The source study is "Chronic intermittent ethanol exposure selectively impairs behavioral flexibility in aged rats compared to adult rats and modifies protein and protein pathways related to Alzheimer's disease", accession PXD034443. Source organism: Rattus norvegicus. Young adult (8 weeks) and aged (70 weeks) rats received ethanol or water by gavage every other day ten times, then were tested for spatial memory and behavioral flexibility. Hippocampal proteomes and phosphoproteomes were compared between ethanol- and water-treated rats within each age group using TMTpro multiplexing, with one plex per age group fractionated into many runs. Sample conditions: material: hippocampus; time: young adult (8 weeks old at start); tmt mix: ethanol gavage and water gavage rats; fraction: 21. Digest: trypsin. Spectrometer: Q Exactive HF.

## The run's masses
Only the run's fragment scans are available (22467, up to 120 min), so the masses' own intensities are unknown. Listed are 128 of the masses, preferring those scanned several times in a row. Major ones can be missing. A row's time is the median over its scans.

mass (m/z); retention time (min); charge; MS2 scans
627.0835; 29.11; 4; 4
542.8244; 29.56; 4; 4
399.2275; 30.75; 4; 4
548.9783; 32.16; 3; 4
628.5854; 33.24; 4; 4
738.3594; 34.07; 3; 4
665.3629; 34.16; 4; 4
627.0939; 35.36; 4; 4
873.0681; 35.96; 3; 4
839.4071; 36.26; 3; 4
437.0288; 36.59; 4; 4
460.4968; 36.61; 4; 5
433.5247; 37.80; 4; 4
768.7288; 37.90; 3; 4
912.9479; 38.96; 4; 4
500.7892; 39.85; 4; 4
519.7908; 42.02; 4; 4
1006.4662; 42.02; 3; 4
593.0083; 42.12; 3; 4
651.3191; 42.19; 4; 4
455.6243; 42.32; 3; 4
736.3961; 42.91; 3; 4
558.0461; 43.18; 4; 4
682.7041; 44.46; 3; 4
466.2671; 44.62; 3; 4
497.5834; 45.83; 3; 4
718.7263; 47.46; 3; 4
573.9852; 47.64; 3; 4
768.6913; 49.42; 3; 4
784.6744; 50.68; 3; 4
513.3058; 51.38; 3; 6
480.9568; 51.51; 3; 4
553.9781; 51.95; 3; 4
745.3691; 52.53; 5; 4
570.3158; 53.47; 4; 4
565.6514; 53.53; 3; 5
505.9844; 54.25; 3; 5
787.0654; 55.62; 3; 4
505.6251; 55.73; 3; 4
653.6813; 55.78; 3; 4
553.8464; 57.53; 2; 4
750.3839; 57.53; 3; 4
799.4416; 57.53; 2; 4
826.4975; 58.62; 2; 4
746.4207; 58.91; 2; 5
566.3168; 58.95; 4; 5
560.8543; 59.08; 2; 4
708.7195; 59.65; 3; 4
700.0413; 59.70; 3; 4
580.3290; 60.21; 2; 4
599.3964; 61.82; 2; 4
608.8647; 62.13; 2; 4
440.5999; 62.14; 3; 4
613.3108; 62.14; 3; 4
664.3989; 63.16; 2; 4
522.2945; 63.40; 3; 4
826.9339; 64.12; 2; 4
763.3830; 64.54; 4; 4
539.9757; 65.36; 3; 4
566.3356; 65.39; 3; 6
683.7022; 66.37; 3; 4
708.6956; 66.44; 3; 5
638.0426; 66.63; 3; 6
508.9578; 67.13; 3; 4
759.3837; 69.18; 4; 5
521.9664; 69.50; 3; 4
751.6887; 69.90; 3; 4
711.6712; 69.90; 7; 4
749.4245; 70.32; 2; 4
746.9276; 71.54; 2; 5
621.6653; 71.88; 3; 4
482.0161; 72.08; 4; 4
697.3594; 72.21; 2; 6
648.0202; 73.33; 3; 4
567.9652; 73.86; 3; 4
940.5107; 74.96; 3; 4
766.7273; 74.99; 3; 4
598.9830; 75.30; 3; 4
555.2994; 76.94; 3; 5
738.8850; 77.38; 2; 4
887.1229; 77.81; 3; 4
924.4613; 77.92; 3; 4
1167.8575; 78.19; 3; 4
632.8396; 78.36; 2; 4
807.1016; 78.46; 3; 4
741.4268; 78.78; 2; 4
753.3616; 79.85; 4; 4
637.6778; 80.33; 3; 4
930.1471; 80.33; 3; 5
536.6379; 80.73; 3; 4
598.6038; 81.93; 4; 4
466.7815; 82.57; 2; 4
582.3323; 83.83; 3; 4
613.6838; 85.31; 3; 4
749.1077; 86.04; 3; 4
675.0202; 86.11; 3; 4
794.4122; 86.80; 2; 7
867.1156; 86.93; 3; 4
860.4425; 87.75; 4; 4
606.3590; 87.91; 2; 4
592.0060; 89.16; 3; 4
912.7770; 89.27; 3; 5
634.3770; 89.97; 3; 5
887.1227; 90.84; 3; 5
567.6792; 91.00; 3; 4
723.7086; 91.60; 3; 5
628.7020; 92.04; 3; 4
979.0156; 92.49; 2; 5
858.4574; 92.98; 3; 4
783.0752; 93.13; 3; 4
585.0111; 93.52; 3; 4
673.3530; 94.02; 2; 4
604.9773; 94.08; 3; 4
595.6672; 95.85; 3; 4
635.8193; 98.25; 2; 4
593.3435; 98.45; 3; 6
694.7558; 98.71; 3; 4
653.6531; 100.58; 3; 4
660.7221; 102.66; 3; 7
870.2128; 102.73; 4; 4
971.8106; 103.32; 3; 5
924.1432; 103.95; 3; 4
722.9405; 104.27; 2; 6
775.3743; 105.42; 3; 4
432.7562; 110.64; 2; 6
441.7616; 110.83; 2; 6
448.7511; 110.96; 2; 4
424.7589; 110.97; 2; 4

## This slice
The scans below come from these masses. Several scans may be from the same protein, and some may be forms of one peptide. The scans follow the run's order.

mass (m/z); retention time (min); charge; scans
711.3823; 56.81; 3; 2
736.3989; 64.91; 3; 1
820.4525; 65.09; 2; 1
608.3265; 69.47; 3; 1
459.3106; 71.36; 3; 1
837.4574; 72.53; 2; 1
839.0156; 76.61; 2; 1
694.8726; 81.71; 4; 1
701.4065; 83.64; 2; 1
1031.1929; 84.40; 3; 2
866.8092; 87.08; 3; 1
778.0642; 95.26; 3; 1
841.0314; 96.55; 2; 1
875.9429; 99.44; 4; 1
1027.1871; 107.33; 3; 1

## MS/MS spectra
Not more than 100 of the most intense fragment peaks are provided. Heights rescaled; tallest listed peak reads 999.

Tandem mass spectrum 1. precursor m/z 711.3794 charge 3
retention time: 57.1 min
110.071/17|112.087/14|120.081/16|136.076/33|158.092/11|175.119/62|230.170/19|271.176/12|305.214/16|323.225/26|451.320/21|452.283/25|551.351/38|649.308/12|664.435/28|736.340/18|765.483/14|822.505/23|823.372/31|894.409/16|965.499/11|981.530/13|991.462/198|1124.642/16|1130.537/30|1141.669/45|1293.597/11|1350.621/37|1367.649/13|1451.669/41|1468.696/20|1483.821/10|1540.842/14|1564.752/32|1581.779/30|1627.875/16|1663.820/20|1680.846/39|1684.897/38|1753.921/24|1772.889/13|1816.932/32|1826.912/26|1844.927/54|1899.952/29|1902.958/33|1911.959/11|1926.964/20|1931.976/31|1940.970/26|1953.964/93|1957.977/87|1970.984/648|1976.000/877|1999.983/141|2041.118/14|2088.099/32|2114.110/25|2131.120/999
Best hit: [TMTpro]-FVLTGYRPASSGSGC[Carbamidomethyl]LR
Confidence: 99%
Matched peaks: y1 +R = 175.119, y6 = 649.308, y7 +S = 736.340, y8 +S = 823.372, y9 +A = 894.409, y10 +P = 991.462, y13 +GYR = 1367.649, y14 +T = 1468.696, y15 +L = 1581.779, y16 +V = 1680.846, b1 +[TMTpro]-F = 452.283, b2 +V = 551.351, b3 +L = 664.435, b4 +T = 765.483, b5 +G = 822.505, b7 +YR = 1141.669, b11 = 1483.821, b12 +G = 1540.842, b13 +S = 1627.875, b14 +G = 1684.897, b15 +C[Carbamidomethyl] = 1844.927, y1-NH3 = 158.092, y2-NH3 = 271.176, y11-NH3 = 1130.537, y12-NH3 = 1293.597, y13-NH3 = 1350.621, y14-NH3 = 1451.669, y15-NH3 = 1564.752, y16-NH3 = 1663.820, b7-NH3 = 1124.642, b15-H2O = 1826.912, b16-NH3 = 1940.970, a15 = 1816.932, imm. R-NH3 = 112.087, imm. F = 120.081, imm. Y = 136.076, tag ion = 305.214

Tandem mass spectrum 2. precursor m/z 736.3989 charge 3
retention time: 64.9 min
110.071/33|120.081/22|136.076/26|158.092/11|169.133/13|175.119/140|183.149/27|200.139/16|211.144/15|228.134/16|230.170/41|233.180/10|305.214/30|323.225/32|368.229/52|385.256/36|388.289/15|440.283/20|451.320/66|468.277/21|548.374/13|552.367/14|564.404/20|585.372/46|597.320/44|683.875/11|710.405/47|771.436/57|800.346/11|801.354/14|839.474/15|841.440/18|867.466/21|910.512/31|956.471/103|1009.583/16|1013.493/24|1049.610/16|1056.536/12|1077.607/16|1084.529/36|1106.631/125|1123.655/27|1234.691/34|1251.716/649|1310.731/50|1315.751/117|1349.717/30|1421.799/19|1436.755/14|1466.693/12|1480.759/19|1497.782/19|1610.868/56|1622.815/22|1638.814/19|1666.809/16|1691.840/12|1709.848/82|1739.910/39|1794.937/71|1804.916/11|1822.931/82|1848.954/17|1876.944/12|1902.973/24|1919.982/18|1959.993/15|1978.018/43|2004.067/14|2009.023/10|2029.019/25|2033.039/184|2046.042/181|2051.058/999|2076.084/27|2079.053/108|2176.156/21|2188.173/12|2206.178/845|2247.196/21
Best hit: [TMTpro]-YEIMDGAPVRGESIPIR
Confidence: 99%
Matched peaks: y1 +R = 175.119, y3 +PI = 385.256, y5 +SI = 585.372, y7 +GE = 771.436, y10 +PVR = 1123.655, y12 +GA = 1251.716, y13++ +D = 683.875, y14 +M = 1497.782, y15 +I = 1610.868, y16 +E = 1739.910, b1 +[TMTpro]-Y = 468.277, b2 +E = 597.320, b3 +I = 710.405, b4 +M = 841.440, b5 +D = 956.471, b6 +G = 1013.493, b7 +A = 1084.529, b10 +PVR = 1436.755, b12 +GE = 1622.815, b13 +S = 1709.848, b14 +I = 1822.931, b15 +P = 1919.982, y1-NH3 = 158.092, y3-NH3 = 368.229, y8-NH3 = 910.512, y9-NH3 = 1009.583, y10-NH3 = 1106.631, y12-NH3 = 1234.691, y13-NH3 = 1349.717, y14-NH3 = 1480.759, b13-H2O = 1691.840, b14-H2O = 1804.916, b15-NH3 = 1902.973, a1 = 440.283, a7 = 1056.536, a14 = 1794.937, internal-IP-CO = 183.149, internal-IP = 211.144, imm. Y = 136.076, tag ion = 305.214

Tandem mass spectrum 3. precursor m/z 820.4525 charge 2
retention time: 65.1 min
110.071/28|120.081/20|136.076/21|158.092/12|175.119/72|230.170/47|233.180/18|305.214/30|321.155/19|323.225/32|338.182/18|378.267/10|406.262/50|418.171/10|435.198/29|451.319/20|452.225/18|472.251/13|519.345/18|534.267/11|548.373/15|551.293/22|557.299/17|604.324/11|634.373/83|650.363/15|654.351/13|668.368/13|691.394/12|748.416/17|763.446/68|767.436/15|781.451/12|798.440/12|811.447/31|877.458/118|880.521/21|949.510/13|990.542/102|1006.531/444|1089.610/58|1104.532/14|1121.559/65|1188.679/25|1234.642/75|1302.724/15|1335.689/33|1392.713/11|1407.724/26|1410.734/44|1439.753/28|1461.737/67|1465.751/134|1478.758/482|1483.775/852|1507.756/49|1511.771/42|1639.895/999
Best hit: [TMTpro]-TLDGGELVVNYR
Confidence: 99%
Matched peaks: y1 +R = 175.119, y2 +Y = 338.182, y3 +N = 452.225, y4 +V = 551.293, y5 +V = 650.363, y6 +L = 763.446, y8 +GE = 949.510, y9 +G = 1006.531, y10 +D = 1121.559, y11 +L = 1234.642, b1 +[TMTpro]-T = 406.262, b2 +L = 519.345, b3 +D = 634.373, b4 +G = 691.394, b5 +G = 748.416, b6 +E = 877.458, b7 +L = 990.542, b8 +V = 1089.610, b9 +V = 1188.679, b10 +N = 1302.724, y1-NH3 = 158.092, y2-NH3 = 321.155, y3-NH3 = 435.198, y4-NH3 = 534.267, y10-NH3 = 1104.532, a1 = 378.267, parent-H2O++ = 811.447, parent = 1639.895, imm. Y = 136.076, tag ion = 305.214

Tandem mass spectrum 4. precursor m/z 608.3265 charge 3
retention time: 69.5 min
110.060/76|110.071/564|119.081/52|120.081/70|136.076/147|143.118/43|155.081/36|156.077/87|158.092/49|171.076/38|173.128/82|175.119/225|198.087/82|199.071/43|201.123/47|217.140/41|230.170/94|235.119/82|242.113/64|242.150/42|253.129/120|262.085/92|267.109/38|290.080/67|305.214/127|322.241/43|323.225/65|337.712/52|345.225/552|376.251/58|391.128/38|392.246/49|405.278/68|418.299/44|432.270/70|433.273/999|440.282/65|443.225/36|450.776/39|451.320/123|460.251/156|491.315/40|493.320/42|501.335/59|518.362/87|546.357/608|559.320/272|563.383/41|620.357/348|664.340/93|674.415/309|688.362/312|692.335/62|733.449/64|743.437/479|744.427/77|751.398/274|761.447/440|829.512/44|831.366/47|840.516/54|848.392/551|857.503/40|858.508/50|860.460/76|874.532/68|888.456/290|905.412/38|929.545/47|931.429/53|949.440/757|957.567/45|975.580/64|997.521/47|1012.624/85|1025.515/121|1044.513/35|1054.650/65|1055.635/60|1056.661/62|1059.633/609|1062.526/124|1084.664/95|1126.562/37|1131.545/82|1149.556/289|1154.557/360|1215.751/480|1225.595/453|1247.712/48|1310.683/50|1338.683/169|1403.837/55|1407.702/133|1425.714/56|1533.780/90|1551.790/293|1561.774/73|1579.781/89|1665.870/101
Best hit: [TMTpro]-QIQSLTC[Carbamidomethyl]EVDGLR
Confidence: 99%
Matched peaks: y1 +R = 175.119, y3 +GL = 345.225, y4 +D = 460.251, y5 +V = 559.320, y6 +E = 688.362, y7 +C[Carbamidomethyl] = 848.392, y8 +T = 949.440, y9 +L = 1062.526, y10 +S = 1149.556, b1 +[TMTpro]-Q = 433.273, b2 +I = 546.357, b3 +Q = 674.415, b4 +S = 761.447, b5 +L = 874.532, b6 +T = 975.580, y1-NH3 = 158.092, y4-NH3 = 443.225, y7-NH3 = 831.366, y8-H2O = 931.429, y9-H2O = 1044.513, y10-H2O = 1131.545, b4-H2O = 743.437, b4-NH3 = 744.427, b5-NH3 = 857.503, b6-H2O = 957.567, a1 = 405.278, a2 = 518.362, a4 = 733.449, internal-SL-CO = 173.128, internal-SL = 201.123, internal-IQ = 242.150, internal-TC[Carbamidomethyl] = 262.085, internal-C[Carbamidomethyl]E = 290.080, internal-TC[Carbamidomethyl]E = 391.128, tag ion = 305.214

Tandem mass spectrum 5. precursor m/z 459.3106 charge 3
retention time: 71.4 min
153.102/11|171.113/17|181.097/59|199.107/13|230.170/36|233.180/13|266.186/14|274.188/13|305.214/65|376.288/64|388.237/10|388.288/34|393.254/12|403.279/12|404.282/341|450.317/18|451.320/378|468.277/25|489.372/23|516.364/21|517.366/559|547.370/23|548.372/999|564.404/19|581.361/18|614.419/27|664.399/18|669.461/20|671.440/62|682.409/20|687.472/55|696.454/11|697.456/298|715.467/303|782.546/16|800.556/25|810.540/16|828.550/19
Best hit: [TMTpro]-VLPTIPK[TMTpro]
Confidence: 90%
Runners-up: [TMTpro]-VLPTLPK[TMTpro], probability 5%
Matched peaks, assuming the first: y1 +K[TMTpro] = 451.320, y2 +P = 548.372, b1 +[TMTpro]-V = 404.282, b2 +L = 517.366, b3 +P = 614.419, b4 +T = 715.467, b5 +I = 828.550, b4-H2O = 697.456, b5-H2O = 810.540, a1 = 376.288, a2 = 489.372, a4 = 687.472, a5 = 800.556, internal-PT-CO = 171.113, internal-PT-H2O = 181.097, internal-PT = 199.107, tag ion = 305.214

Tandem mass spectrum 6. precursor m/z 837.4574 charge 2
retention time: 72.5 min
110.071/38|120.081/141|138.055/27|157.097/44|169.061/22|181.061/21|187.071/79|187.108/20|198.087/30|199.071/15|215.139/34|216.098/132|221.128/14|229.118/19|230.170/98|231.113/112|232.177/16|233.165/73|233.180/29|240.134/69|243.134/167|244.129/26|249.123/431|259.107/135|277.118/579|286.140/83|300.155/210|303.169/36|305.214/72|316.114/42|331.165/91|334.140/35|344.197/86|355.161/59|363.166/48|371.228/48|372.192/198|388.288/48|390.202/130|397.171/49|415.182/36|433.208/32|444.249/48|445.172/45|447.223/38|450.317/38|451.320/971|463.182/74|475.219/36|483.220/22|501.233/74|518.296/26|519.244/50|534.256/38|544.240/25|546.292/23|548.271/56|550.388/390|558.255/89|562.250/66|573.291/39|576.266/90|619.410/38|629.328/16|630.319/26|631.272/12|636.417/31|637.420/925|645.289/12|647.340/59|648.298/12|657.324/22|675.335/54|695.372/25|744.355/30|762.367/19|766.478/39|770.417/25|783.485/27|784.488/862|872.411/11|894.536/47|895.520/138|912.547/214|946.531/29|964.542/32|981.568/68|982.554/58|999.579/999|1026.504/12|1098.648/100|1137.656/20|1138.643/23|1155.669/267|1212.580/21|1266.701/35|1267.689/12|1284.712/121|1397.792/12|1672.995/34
Best hit: EFIEGVSQFSVK[TMTpro]
Confidence: 99%
Matched peaks: y1 +K[TMTpro] = 451.320, y2 +V = 550.388, y3 +S = 637.420, y4 +F = 784.488, y5 +Q = 912.547, y6 +S = 999.579, y7 +V = 1098.648, y8 +G = 1155.669, y9 +E = 1284.712, y10 +I = 1397.792, b2 +EF = 277.118, b3 +I = 390.202, b4 +E = 519.244, b5 +G = 576.266, b6 +V = 675.335, b7 +S = 762.367, y3-H2O = 619.410, y4-H2O = 766.478, y5-H2O = 894.536, y5-NH3 = 895.520, y6-H2O = 981.568, y6-NH3 = 982.554, y8-H2O = 1137.656, y8-NH3 = 1138.643, y9-H2O = 1266.701, y9-NH3 = 1267.689, b2-H2O = 259.107, b3-H2O = 372.192, b4-H2O = 501.233, b5-H2O = 558.255, b6-H2O = 657.324, b7-H2O = 744.355, b8-H2O = 872.411, a2 = 249.123, a5 = 548.271, a6 = 647.340, internal-GV = 157.097, internal-EG-H2O = 169.061, internal-EG = 187.071, internal-VS = 187.108, internal-SQ-H2O = 198.087, internal-IE-CO = 215.139, internal-SQ = 216.098, internal-IE = 243.134, internal-GVS = 244.129, internal-EGV = 286.140, internal-IEG = 300.155, internal-SQF = 363.166, internal-FIEG = 447.223, imm. F = 120.081, tag ion = 305.214

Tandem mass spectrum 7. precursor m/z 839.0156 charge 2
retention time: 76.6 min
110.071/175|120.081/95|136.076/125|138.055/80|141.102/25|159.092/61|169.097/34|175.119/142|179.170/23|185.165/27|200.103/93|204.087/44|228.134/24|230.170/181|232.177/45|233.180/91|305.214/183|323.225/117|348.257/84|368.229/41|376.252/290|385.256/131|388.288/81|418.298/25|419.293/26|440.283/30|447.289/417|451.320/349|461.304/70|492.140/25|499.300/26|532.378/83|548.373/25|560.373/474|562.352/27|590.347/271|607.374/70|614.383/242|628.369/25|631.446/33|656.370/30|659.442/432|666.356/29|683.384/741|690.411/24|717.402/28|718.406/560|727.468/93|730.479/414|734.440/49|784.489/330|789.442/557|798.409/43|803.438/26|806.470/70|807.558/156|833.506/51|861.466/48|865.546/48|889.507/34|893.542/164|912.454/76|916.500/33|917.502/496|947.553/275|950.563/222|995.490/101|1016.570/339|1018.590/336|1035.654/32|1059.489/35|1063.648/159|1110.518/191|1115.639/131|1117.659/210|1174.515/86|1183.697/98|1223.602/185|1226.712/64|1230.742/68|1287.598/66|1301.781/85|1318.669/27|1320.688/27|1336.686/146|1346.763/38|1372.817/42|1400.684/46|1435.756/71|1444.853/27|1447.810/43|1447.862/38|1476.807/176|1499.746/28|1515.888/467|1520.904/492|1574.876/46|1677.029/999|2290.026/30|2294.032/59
Best hit: [TMTpro]-AAIVAYGLYK[TMTpro]
Confidence: 99%
Matched peaks: y1 +K[TMTpro] = 451.320, y2 +Y = 614.383, y3 +L = 727.468, y4 +G = 784.489, y5 +Y = 947.553, y6 +A = 1018.590, y7 +V = 1117.659, y8 +I = 1230.742, y9 +A = 1301.781, b1 +[TMTpro]-A = 376.252, b2 +A = 447.289, b3 +I = 560.373, b4 +V = 659.442, b5 +A = 730.479, b6 +Y = 893.542, b7 +G = 950.563, b8 +L = 1063.648, b9 +Y = 1226.712, a1 = 348.257, a2 = 419.293, a3 = 532.378, a4 = 631.446, a6 = 865.546, a8 = 1035.654, parent = 1677.029, imm. Y = 136.076, tag ion = 305.214

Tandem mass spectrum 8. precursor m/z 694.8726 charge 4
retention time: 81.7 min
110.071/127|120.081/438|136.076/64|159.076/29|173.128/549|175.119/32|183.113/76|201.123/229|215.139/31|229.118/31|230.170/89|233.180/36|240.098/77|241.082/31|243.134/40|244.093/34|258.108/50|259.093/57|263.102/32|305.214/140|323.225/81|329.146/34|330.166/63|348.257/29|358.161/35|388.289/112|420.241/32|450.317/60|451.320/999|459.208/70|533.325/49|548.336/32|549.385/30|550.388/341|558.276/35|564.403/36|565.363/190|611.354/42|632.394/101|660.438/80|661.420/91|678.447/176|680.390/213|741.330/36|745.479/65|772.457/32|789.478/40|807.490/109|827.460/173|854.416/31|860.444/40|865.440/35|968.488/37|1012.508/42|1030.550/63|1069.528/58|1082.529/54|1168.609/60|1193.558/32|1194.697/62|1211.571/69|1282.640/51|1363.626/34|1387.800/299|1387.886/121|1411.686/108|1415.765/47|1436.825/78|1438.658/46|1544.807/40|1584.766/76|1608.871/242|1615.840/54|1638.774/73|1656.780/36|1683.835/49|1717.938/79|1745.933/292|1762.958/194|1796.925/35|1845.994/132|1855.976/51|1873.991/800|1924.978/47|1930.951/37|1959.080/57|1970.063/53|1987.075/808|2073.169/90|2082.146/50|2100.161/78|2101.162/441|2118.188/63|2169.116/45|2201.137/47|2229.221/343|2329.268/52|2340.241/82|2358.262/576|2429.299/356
Best hit: TVEEVLGHFGVNESTGLSLEQVK[TMTpro]
Confidence: 99%
Matched peaks: y1 +K[TMTpro] = 451.320, y2 +V = 550.388, y3 +Q = 678.447, y4 +E = 807.490, y12 = 1608.871, b2 +TV = 201.123, b3 +E = 330.166, b4 +E = 459.208, b5 +V = 558.276, b8 +LGH = 865.440, b9 +F = 1012.508, b10 +G = 1069.528, b11 +V = 1168.609, b12 +N = 1282.640, b13 +E = 1411.686, b16 +STG = 1656.780, y3-H2O = 660.438, y3-NH3 = 661.420, y4-H2O = 789.478, y20-H2O = 2429.299, b2-H2O = 183.113, b16-H2O = 1638.774, a2 = 173.128, internal-VEE = 358.161, imm. H = 110.071, imm. F = 120.081, tag ion = 305.214

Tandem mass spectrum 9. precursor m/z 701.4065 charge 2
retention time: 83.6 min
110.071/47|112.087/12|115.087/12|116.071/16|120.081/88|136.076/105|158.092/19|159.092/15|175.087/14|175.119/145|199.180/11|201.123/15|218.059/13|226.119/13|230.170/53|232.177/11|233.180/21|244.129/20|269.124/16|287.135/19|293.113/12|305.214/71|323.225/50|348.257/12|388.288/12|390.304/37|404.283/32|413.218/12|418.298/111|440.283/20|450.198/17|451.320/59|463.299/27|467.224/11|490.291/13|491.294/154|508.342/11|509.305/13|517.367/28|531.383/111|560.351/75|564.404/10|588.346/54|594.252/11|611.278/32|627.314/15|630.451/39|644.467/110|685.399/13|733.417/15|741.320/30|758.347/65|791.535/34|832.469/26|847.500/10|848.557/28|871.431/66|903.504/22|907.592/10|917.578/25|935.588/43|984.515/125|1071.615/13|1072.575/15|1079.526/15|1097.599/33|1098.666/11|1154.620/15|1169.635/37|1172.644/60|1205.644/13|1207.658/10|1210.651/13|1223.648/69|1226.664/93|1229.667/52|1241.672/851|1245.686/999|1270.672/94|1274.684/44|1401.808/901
Best hit: [TMTpro]-LLIFGSYER
Confidence: 99%
Matched peaks: y1 +R = 175.119, y3 +YE = 467.224, y5 +GS = 611.278, y6 +F = 758.347, y7 +I = 871.431, y8 +L = 984.515, b1 +[TMTpro]-L = 418.298, b2 +L = 531.383, b3 +I = 644.467, b4 +F = 791.535, b5 +G = 848.557, b6 +S = 935.588, y1-NH3 = 158.092, y2-NH3 = 287.135, y3-NH3 = 450.198, y5-NH3 = 594.252, y6-NH3 = 741.320, b6-H2O = 917.578, a1 = 390.304, a6 = 907.592, parent = 1401.808, imm. R-NH3 = 112.087, imm. F = 120.081, imm. Y = 136.076, tag ion = 305.214

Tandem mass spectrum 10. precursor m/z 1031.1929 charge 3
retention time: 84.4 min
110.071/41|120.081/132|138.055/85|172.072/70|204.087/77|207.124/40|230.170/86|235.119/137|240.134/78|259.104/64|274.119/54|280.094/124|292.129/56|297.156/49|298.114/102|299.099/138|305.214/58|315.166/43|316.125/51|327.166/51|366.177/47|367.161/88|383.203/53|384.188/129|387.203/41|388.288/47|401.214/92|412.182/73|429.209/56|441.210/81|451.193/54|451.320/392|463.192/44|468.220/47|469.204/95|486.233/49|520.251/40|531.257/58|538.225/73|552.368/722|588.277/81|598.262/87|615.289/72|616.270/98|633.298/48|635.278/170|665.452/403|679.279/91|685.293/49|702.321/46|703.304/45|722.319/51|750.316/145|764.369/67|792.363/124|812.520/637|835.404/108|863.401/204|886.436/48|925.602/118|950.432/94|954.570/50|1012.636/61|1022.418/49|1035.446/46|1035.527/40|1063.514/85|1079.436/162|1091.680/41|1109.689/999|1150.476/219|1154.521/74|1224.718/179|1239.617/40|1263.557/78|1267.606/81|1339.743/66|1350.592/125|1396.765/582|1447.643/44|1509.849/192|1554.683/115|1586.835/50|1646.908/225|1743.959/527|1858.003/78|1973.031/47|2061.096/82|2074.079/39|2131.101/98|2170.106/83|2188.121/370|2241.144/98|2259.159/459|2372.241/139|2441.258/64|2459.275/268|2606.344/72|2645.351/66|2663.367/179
Best hit: GNSGLGFSIAGGTDNPHIGDDPSIFITK[TMTpro]
Confidence: 98%
Matched peaks: y1 +K[TMTpro] = 451.320, y2 +T = 552.368, y3 +I = 665.452, y4 +F = 812.520, y5 +I = 925.602, y6 +S = 1012.636, y7 +P = 1109.689, y8 +D = 1224.718, y9 +D = 1339.743, y10 +G = 1396.765, y11 +I = 1509.849, y12 +H = 1646.908, y13 +P = 1743.959, y14 +N = 1858.003, y15 +D = 1973.031, y16 +T = 2074.079, y17 +G = 2131.101, y18 +G = 2188.121, y19 +A = 2259.159, y20 +I = 2372.241, y21 +S = 2459.275, y22 +F = 2606.344, y23 +G = 2663.367, b2 +GN = 172.072, b3 +S = 259.104, b4 +G = 316.125, b5 +L = 429.209, b6 +G = 486.233, b7 +F = 633.298, y7-H2O = 1091.680, y18-H2O = 2170.106, y19-H2O = 2241.144, y21-H2O = 2441.258, y23-H2O = 2645.351, b4-H2O = 298.114, b4-NH3 = 299.099, b5-NH3 = 412.182, b6-H2O = 468.220, b6-NH3 = 469.204, b7-H2O = 615.289, b7-NH3 = 616.270, b8-H2O = 702.321, b8-NH3 = 703.304, b10-H2O = 886.436, a5 = 401.214, internal-PH-CO = 207.124, internal-PH = 235.119, internal-GFS-H2O = 274.119, internal-GFS = 292.129, internal-SGLG = 315.166, internal-PHIGD = 520.251, internal-PHIGDD = 635.278, imm. H = 110.071, imm. F = 120.081, tag ion = 305.214

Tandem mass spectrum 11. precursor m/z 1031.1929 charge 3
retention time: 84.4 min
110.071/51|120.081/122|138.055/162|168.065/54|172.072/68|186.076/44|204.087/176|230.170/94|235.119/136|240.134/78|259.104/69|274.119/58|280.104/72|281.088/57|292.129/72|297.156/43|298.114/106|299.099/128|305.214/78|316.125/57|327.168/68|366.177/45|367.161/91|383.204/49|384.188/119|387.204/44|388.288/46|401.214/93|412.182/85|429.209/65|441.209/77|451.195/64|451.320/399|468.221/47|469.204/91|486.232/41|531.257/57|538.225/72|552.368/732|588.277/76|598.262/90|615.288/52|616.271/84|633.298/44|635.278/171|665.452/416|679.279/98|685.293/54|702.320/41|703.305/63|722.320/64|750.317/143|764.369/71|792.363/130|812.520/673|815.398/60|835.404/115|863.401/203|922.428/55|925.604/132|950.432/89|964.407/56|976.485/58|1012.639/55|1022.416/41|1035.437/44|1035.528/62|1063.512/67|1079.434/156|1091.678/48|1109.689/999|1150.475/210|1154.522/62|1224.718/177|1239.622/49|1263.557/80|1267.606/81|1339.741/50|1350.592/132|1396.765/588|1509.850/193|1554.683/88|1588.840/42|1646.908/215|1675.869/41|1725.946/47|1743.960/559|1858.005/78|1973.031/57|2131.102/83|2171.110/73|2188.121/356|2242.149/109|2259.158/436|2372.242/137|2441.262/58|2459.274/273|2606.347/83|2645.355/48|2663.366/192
Same precursor as scan 10 and at about the same time. Shared peaks include scan 10's y15, y17, y18, y19, y20, y21, y22 and y23.
Best hit: GNSGLGFSIAGGTDNPHIGDDPSIFITK[TMTpro]
Confidence: 98%
Matched peaks: y1 +K[TMTpro] = 451.320, y2 +T = 552.368, y3 +I = 665.452, y4 +F = 812.520, y5 +I = 925.604, y6 +S = 1012.639, y7 +P = 1109.689, y8 +D = 1224.718, y9 +D = 1339.741, y10 +G = 1396.765, y11 +I = 1509.850, y12 +H = 1646.908, y13 +P = 1743.960, y14 +N = 1858.005, y15 +D = 1973.031, y17 +GT = 2131.102, y18 +G = 2188.121, y19 +A = 2259.158, y20 +I = 2372.242, y21 +S = 2459.274, y22 +F = 2606.347, y23 +G = 2663.366, b2 +GN = 172.072, b3 +S = 259.104, b4 +G = 316.125, b5 +L = 429.209, b6 +G = 486.232, b7 +F = 633.298, y7-H2O = 1091.678, y13-H2O = 1725.946, y18-NH3 = 2171.110, y19-NH3 = 2242.149, y21-H2O = 2441.262, y23-H2O = 2645.355, b4-H2O = 298.114, b4-NH3 = 299.099, b5-NH3 = 412.182, b6-H2O = 468.221, b6-NH3 = 469.204, b7-H2O = 615.288, b7-NH3 = 616.271, b8-H2O = 702.320, b8-NH3 = 703.305, b9-H2O = 815.398, a5 = 401.214, internal-PH = 235.119, internal-GFS-H2O = 274.119, internal-GFS = 292.129, internal-PHIGDD = 635.278, imm. H = 110.071, imm. F = 120.081, tag ion = 305.214

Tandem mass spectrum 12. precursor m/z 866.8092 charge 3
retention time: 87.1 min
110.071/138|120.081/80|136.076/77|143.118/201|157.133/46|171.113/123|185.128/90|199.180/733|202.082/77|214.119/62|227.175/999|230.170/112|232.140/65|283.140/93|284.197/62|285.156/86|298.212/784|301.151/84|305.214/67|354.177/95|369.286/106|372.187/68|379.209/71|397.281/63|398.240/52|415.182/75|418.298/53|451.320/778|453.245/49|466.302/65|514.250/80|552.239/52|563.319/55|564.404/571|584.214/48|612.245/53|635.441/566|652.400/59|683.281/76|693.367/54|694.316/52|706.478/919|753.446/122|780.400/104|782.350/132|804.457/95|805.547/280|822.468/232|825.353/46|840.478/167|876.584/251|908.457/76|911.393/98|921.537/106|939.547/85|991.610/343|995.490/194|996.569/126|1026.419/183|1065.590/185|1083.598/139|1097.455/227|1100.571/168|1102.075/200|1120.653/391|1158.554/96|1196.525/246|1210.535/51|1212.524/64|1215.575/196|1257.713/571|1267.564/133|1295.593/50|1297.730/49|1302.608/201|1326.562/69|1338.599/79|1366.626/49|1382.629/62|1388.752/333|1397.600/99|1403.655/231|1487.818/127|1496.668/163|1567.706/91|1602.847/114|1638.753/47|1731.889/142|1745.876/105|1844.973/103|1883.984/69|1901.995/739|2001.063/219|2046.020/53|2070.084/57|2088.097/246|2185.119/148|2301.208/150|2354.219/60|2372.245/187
Best hit: ILAVNSVGLEDVMHEDAVAALK[TMTpro]
Confidence: 99%
Matched peaks: y1 +K[TMTpro] = 451.320, y2 +L = 564.404, y3 +A = 635.441, y4 +A = 706.478, y5 +V = 805.547, y6 +A = 876.584, y7 +D = 991.610, y8 +E = 1120.653, y9 +H = 1257.713, y10 +M = 1388.752, y11 +V = 1487.818, y12 +D = 1602.847, y13 +E = 1731.889, y14 +L = 1844.973, y15 +G = 1901.995, y16 +V = 2001.063, y17 +S = 2088.097, y19 +VN = 2301.208, y20 +A = 2372.245, b2 +IL = 227.175, b3 +A = 298.212, b4 +V = 397.281, b10 = 996.569, y15-H2O = 1883.984, y17-H2O = 2070.084, y18-NH3 = 2185.119, y20-H2O = 2354.219, a2 = 199.180, a4 = 369.286, internal-AV-CO = 143.118, internal-LA-CO = 157.133, internal-AV = 171.113, internal-LA = 185.128, internal-NS = 202.082, internal-VN = 214.119, internal-VNS-H2O = 283.140, internal-LAV = 284.197, internal-AVN = 285.156, internal-VNS = 301.151, internal-AVNS = 372.187, internal-LAVN = 398.240, internal-GLED = 415.182, imm. H = 110.071, tag ion = 305.214

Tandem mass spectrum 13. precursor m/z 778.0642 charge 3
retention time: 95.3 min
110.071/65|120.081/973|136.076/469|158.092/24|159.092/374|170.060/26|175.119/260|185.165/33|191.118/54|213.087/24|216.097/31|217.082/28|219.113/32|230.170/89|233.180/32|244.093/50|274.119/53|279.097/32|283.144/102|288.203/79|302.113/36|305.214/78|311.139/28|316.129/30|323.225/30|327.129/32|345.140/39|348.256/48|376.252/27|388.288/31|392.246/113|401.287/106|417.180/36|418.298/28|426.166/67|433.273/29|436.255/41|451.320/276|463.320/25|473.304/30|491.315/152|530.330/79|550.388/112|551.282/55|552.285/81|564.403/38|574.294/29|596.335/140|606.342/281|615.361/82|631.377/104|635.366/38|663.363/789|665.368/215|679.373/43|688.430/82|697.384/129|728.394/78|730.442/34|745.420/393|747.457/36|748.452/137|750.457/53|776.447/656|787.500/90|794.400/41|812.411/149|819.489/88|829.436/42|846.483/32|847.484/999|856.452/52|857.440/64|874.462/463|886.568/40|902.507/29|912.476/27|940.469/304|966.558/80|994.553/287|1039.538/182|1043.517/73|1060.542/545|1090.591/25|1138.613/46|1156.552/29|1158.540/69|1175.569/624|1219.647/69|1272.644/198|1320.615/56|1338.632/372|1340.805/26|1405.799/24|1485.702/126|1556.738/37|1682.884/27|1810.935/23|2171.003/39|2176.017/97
Best hit: [TMTpro]-SVN[Deamidated]GLAFYDWENTELIR
Confidence: 99%
Matched peaks: y1 +R = 175.119, y2 +I = 288.203, y3 +L = 401.287, y4 +E = 530.330, y5 +T = 631.377, y6 +N = 745.420, y7 +E = 874.462, y8 +W = 1060.542, y9 +D = 1175.569, y10 +Y = 1338.632, y11 +F = 1485.702, y12 +A = 1556.738, b1 +[TMTpro]-S = 392.246, b2 +V = 491.315, b3 +N[Deamidated] = 606.342, b4 +G = 663.363, b5 +L = 776.447, b6 +A = 847.484, b7 +F = 994.553, b9 +YD = 1272.644, y1-NH3 = 158.092, y6-NH3 = 728.394, y7-H2O = 856.452, y7-NH3 = 857.440, y8-NH3 = 1043.517, y9-NH3 = 1158.540, y10-H2O = 1320.615, b2-H2O = 473.304, a2 = 463.320, a4 = 635.366, a5 = 748.452, a6 = 819.489, a7 = 966.558, internal-AF-CO = 191.118, internal-NT = 216.097, internal-AF = 219.113, internal-EN = 244.093, internal-DW-CO = 274.119, internal-YD = 279.097, internal-FY-CO = 283.144, internal-DW = 302.113, internal-FY = 311.139, internal-WE = 316.129, internal-ENT-H2O = 327.129, internal-ENT = 345.140, internal-FYD = 426.166, imm. F = 120.081, imm. Y = 136.076, imm. W = 159.092, tag ion = 305.214

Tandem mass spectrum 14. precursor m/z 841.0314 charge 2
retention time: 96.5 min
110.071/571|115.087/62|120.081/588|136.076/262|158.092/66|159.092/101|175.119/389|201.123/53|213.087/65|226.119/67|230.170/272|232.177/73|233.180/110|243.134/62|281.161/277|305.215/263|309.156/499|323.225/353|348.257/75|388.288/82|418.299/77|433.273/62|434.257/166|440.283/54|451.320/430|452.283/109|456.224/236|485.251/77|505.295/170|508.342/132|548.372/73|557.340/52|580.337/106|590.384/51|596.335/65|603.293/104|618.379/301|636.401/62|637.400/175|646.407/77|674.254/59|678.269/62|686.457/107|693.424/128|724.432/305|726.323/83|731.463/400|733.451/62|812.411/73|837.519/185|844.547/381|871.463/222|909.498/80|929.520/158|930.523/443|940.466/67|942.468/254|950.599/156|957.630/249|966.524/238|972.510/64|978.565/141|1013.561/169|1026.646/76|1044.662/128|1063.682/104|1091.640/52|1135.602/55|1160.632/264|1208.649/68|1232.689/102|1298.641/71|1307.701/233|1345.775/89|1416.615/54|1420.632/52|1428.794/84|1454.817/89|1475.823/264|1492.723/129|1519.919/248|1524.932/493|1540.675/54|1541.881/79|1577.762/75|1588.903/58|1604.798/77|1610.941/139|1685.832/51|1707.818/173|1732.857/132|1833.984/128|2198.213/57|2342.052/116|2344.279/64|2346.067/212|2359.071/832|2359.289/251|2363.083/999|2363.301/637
Best hit: [TMTpro]-EALLLLSWK[TMTpro]
Confidence: 99%
Matched peaks: y1 +K[TMTpro] = 451.320, y2 +W = 637.400, y3 +S = 724.432, y4 +L = 837.519, y5 +L = 950.599, y6 +L = 1063.682, b1 +[TMTpro]-E = 434.257, b2 +A = 505.295, b3 +L = 618.379, b4 +L = 731.463, b5 +L = 844.547, b6 +L = 957.630, b7 +S = 1044.662, b7-H2O = 1026.646, a3 = 590.384, imm. W = 159.092, tag ion = 305.215

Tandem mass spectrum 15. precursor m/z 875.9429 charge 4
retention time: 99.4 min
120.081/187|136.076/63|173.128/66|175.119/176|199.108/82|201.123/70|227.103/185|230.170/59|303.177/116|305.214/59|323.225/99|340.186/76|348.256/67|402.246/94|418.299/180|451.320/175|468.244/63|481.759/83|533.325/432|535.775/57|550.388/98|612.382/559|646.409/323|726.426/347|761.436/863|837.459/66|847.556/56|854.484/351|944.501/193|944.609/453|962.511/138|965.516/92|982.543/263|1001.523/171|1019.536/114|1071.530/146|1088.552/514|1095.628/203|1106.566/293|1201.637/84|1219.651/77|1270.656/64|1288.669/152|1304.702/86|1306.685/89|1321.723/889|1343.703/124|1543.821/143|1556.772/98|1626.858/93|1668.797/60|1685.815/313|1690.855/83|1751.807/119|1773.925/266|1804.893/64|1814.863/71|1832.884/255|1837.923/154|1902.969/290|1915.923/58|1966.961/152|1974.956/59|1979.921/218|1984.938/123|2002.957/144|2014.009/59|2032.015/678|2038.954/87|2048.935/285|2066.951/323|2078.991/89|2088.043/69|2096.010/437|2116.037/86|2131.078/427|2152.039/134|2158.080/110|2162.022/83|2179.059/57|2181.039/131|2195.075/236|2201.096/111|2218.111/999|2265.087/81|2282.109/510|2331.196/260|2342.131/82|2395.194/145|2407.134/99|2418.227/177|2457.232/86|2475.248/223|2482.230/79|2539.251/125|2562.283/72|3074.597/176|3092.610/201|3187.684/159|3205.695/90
Best hit: [TMTpro]-LDLDNSGSLSVEEFM[Oxidation]SLPELQQNPLVQR + a sodium ion in place of a proton (+21.982 Da) (site open)
Confidence: 90%
Matched peaks: y1 +R = 175.119, y2 +Q = 303.177, y3 +V = 402.246, y5 +PL = 612.382, y6 +N = 726.426, y7 +Q = 854.484, y8 +Q = 982.543, y9 +L = 1095.628, y11 +PE = 1321.723, y16 = 1966.961, y17 +E = 2096.010, y18 +V = 2195.075, y19 +S = 2282.109, y20 +L = 2395.194, y21 +S = 2482.230, y22 +G = 2539.251, b1 +[TMTpro]-L = 418.299, b2 +D = 533.325, b3 +L = 646.409, b4 +D = 761.436, b6 +NS = 962.511, b7 +G = 1019.536, b8 +S = 1106.566, b9 +L = 1219.651, b10 +S = 1306.685, b13 +VEE[Cation:Na] = 1685.815, b14 +F = 1832.884, b15 +M[Oxidation] = 1979.921, b16 +S = 2066.951, y7-NH3 = 837.459, y8-NH3 = 965.516, y11-NH3 = 1304.702, y16-CH4SO = 1902.969, y17-CH4SO = 2032.015, y17-NH3 = 2078.991, y18-CH4SO = 2131.078, y19-CH4SO = 2218.111, y19-NH3 = 2265.087, y20-CH4SO = 2331.196, y21-CH4SO = 2418.227, y22-CH4SO = 2475.248, y23-CH4SO = 2562.283, b6-H2O = 944.501, b7-H2O = 1001.523, b8-H2O = 1088.552, b9-H2O = 1201.637, b10-H2O = 1288.669, b13-NH3 = 1668.797, b14-H2O = 1814.863, b15-CH4SO = 1915.923, b16-CH4SO = 2002.957, b16-H2O = 2048.935, b17-CH4SO = 2116.037, b17-H2O = 2162.022, b19-CH4SO = 2342.131, a14 = 1804.893, a16 = 2038.954, internal-SL-CO = 173.128, internal-PE-CO = 199.108, internal-SL = 201.123, internal-PE = 227.103, internal-LPE = 340.186, internal-PELQ = 468.244, imm. F = 120.081, tag ion = 305.214

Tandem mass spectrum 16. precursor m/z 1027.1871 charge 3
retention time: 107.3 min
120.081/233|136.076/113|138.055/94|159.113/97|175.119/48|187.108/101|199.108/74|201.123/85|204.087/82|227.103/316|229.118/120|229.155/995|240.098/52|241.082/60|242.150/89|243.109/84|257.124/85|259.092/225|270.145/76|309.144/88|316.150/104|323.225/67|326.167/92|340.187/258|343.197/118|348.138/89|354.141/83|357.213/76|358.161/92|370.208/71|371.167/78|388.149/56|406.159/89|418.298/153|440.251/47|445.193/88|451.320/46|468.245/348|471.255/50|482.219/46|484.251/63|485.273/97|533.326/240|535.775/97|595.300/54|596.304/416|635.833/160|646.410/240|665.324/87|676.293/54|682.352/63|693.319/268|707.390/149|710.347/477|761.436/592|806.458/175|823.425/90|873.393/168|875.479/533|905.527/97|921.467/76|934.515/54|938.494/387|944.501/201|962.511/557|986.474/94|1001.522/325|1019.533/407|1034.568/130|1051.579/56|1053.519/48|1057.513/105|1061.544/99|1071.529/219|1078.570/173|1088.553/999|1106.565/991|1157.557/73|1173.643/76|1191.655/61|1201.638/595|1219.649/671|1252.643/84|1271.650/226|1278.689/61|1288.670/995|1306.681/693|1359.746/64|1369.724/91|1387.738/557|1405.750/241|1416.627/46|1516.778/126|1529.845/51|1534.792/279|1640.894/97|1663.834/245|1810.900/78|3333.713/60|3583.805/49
Relative to scan 15, the neutral mass is about 421.20 Da lighter. Shared peaks include scan 15's b2, b3, b4, b6, b7, b8, b9 and b10.
Best hit: [TMTpro]-LDLDNSGSLSVEEFMSLPELQQNPL
Confidence: 99%
Matched peaks: y2 +PL = 229.155, y3 +N = 343.197, y4 +Q = 471.255, y8 = 938.494, y9 +L = 1051.579, b1 +[TMTpro]-L = 418.298, b2 +D = 533.326, b3 +L = 646.410, b4 +D = 761.436, b5 +N = 875.479, b6 +S = 962.511, b7 +G = 1019.533, b8 +S = 1106.565, b9 +L = 1219.649, b10 +S = 1306.681, b11 +V = 1405.750, b12 +E = 1534.792, b13 +E = 1663.834, b14 +F = 1810.900, y3-NH3 = 326.167, y7-H2O = 823.425, y8-NH3 = 921.467, b6-H2O = 944.501, b7-H2O = 1001.522, b8-H2O = 1088.553, b9-H2O = 1201.638, b10-H2O = 1288.670, b11-H2O = 1387.738, b12-H2O = 1516.778, a6 = 934.515, a8 = 1078.570, a9 = 1191.655, a10 = 1278.689, internal-SV-CO = 159.113, internal-SV = 187.108, internal-PE-CO = 199.108, internal-SL = 201.123, internal-PE = 227.103, internal-DL = 229.118, internal-EE-H2O = 241.082, internal-LQ = 242.150, internal-QN = 243.109, internal-QQ = 257.124, internal-EE = 259.092, internal-SVE = 316.150, internal-LPE = 340.187, internal-VEE = 358.161, internal-LQQ = 370.208, internal-QQN = 371.167, internal-EEF-H2O = 388.149, internal-EEF = 406.159, internal-SVEE = 445.193, internal-PELQ = 468.245, internal-LQQN = 484.251, internal-PELQQ = 596.304, internal-PELQQN = 710.347, imm. F = 120.081

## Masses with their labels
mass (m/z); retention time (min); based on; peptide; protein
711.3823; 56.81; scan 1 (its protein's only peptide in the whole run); [TMTpro]-FVLTGYRPASSGSGC[Carbamidomethyl]LR; Paqr4 (rests on one peptide)
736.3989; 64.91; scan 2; [TMTpro]-YEIMDGAPVRGESIPIR; Vps26b
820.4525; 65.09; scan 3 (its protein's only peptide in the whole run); [TMTpro]-TLDGGELVVNYR; Galm (rests on one peptide)
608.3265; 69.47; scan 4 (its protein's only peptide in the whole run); [TMTpro]-QIQSLTC[Carbamidomethyl]EVDGLR; Prph (rests on one peptide)
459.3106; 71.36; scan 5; [TMTpro]-VLPTIPK[TMTpro]; Copb2
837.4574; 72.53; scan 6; EFIEGVSQFSVK[TMTpro]; Ppp3r1
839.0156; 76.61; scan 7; [TMTpro]-AAIVAYGLYK[TMTpro]; Higd1a
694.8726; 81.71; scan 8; TVEEVLGHFGVNESTGLSLEQVK[TMTpro]; Atp2a2
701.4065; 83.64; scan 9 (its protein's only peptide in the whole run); [TMTpro]-LLIFGSYER; Pdzd8 (rests on one peptide)
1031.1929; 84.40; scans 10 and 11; GNSGLGFSIAGGTDNPHIGDDPSIFITK[TMTpro]; Dlg4
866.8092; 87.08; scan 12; ILAVNSVGLEDVMHEDAVAALK[TMTpro]; Dlg4
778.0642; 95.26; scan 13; [TMTpro]-SVN[Deamidated]GLAFYDWENTELIR; Copb2
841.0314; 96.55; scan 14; [TMTpro]-EALLLLSWK[TMTpro]; Dpp9
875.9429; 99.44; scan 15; [TMTpro]-LDLDNSGSLSVEEFM[Oxidation]SLPELQQNPLVQR with a sodium ion in place of a proton (+21.982 Da); the site is not settled; Ppp3r1
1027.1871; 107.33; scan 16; [TMTpro]-LDLDNSGSLSVEEFMSLPELQQNPL; Ppp3r1

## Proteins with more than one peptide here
- Scans 5 and 13: 2 peptides of Coatomer subunit beta' (Copb2, O35142). These scans cover residues 443-459 and 609-615 of its 905 residues.
- Scans 6, 15 and 16: 3 peptides of Calcineurin subunit B type 1 (Ppp3r1, P63100). These scans cover residues 30-57 and 74-85 of its 170 residues.
- Scans 10, 11 and 12: 2 peptides of Disks large homolog 4 (Dlg4, P31016). These scans cover residues 71-98 and 212-233 of its 724 residues.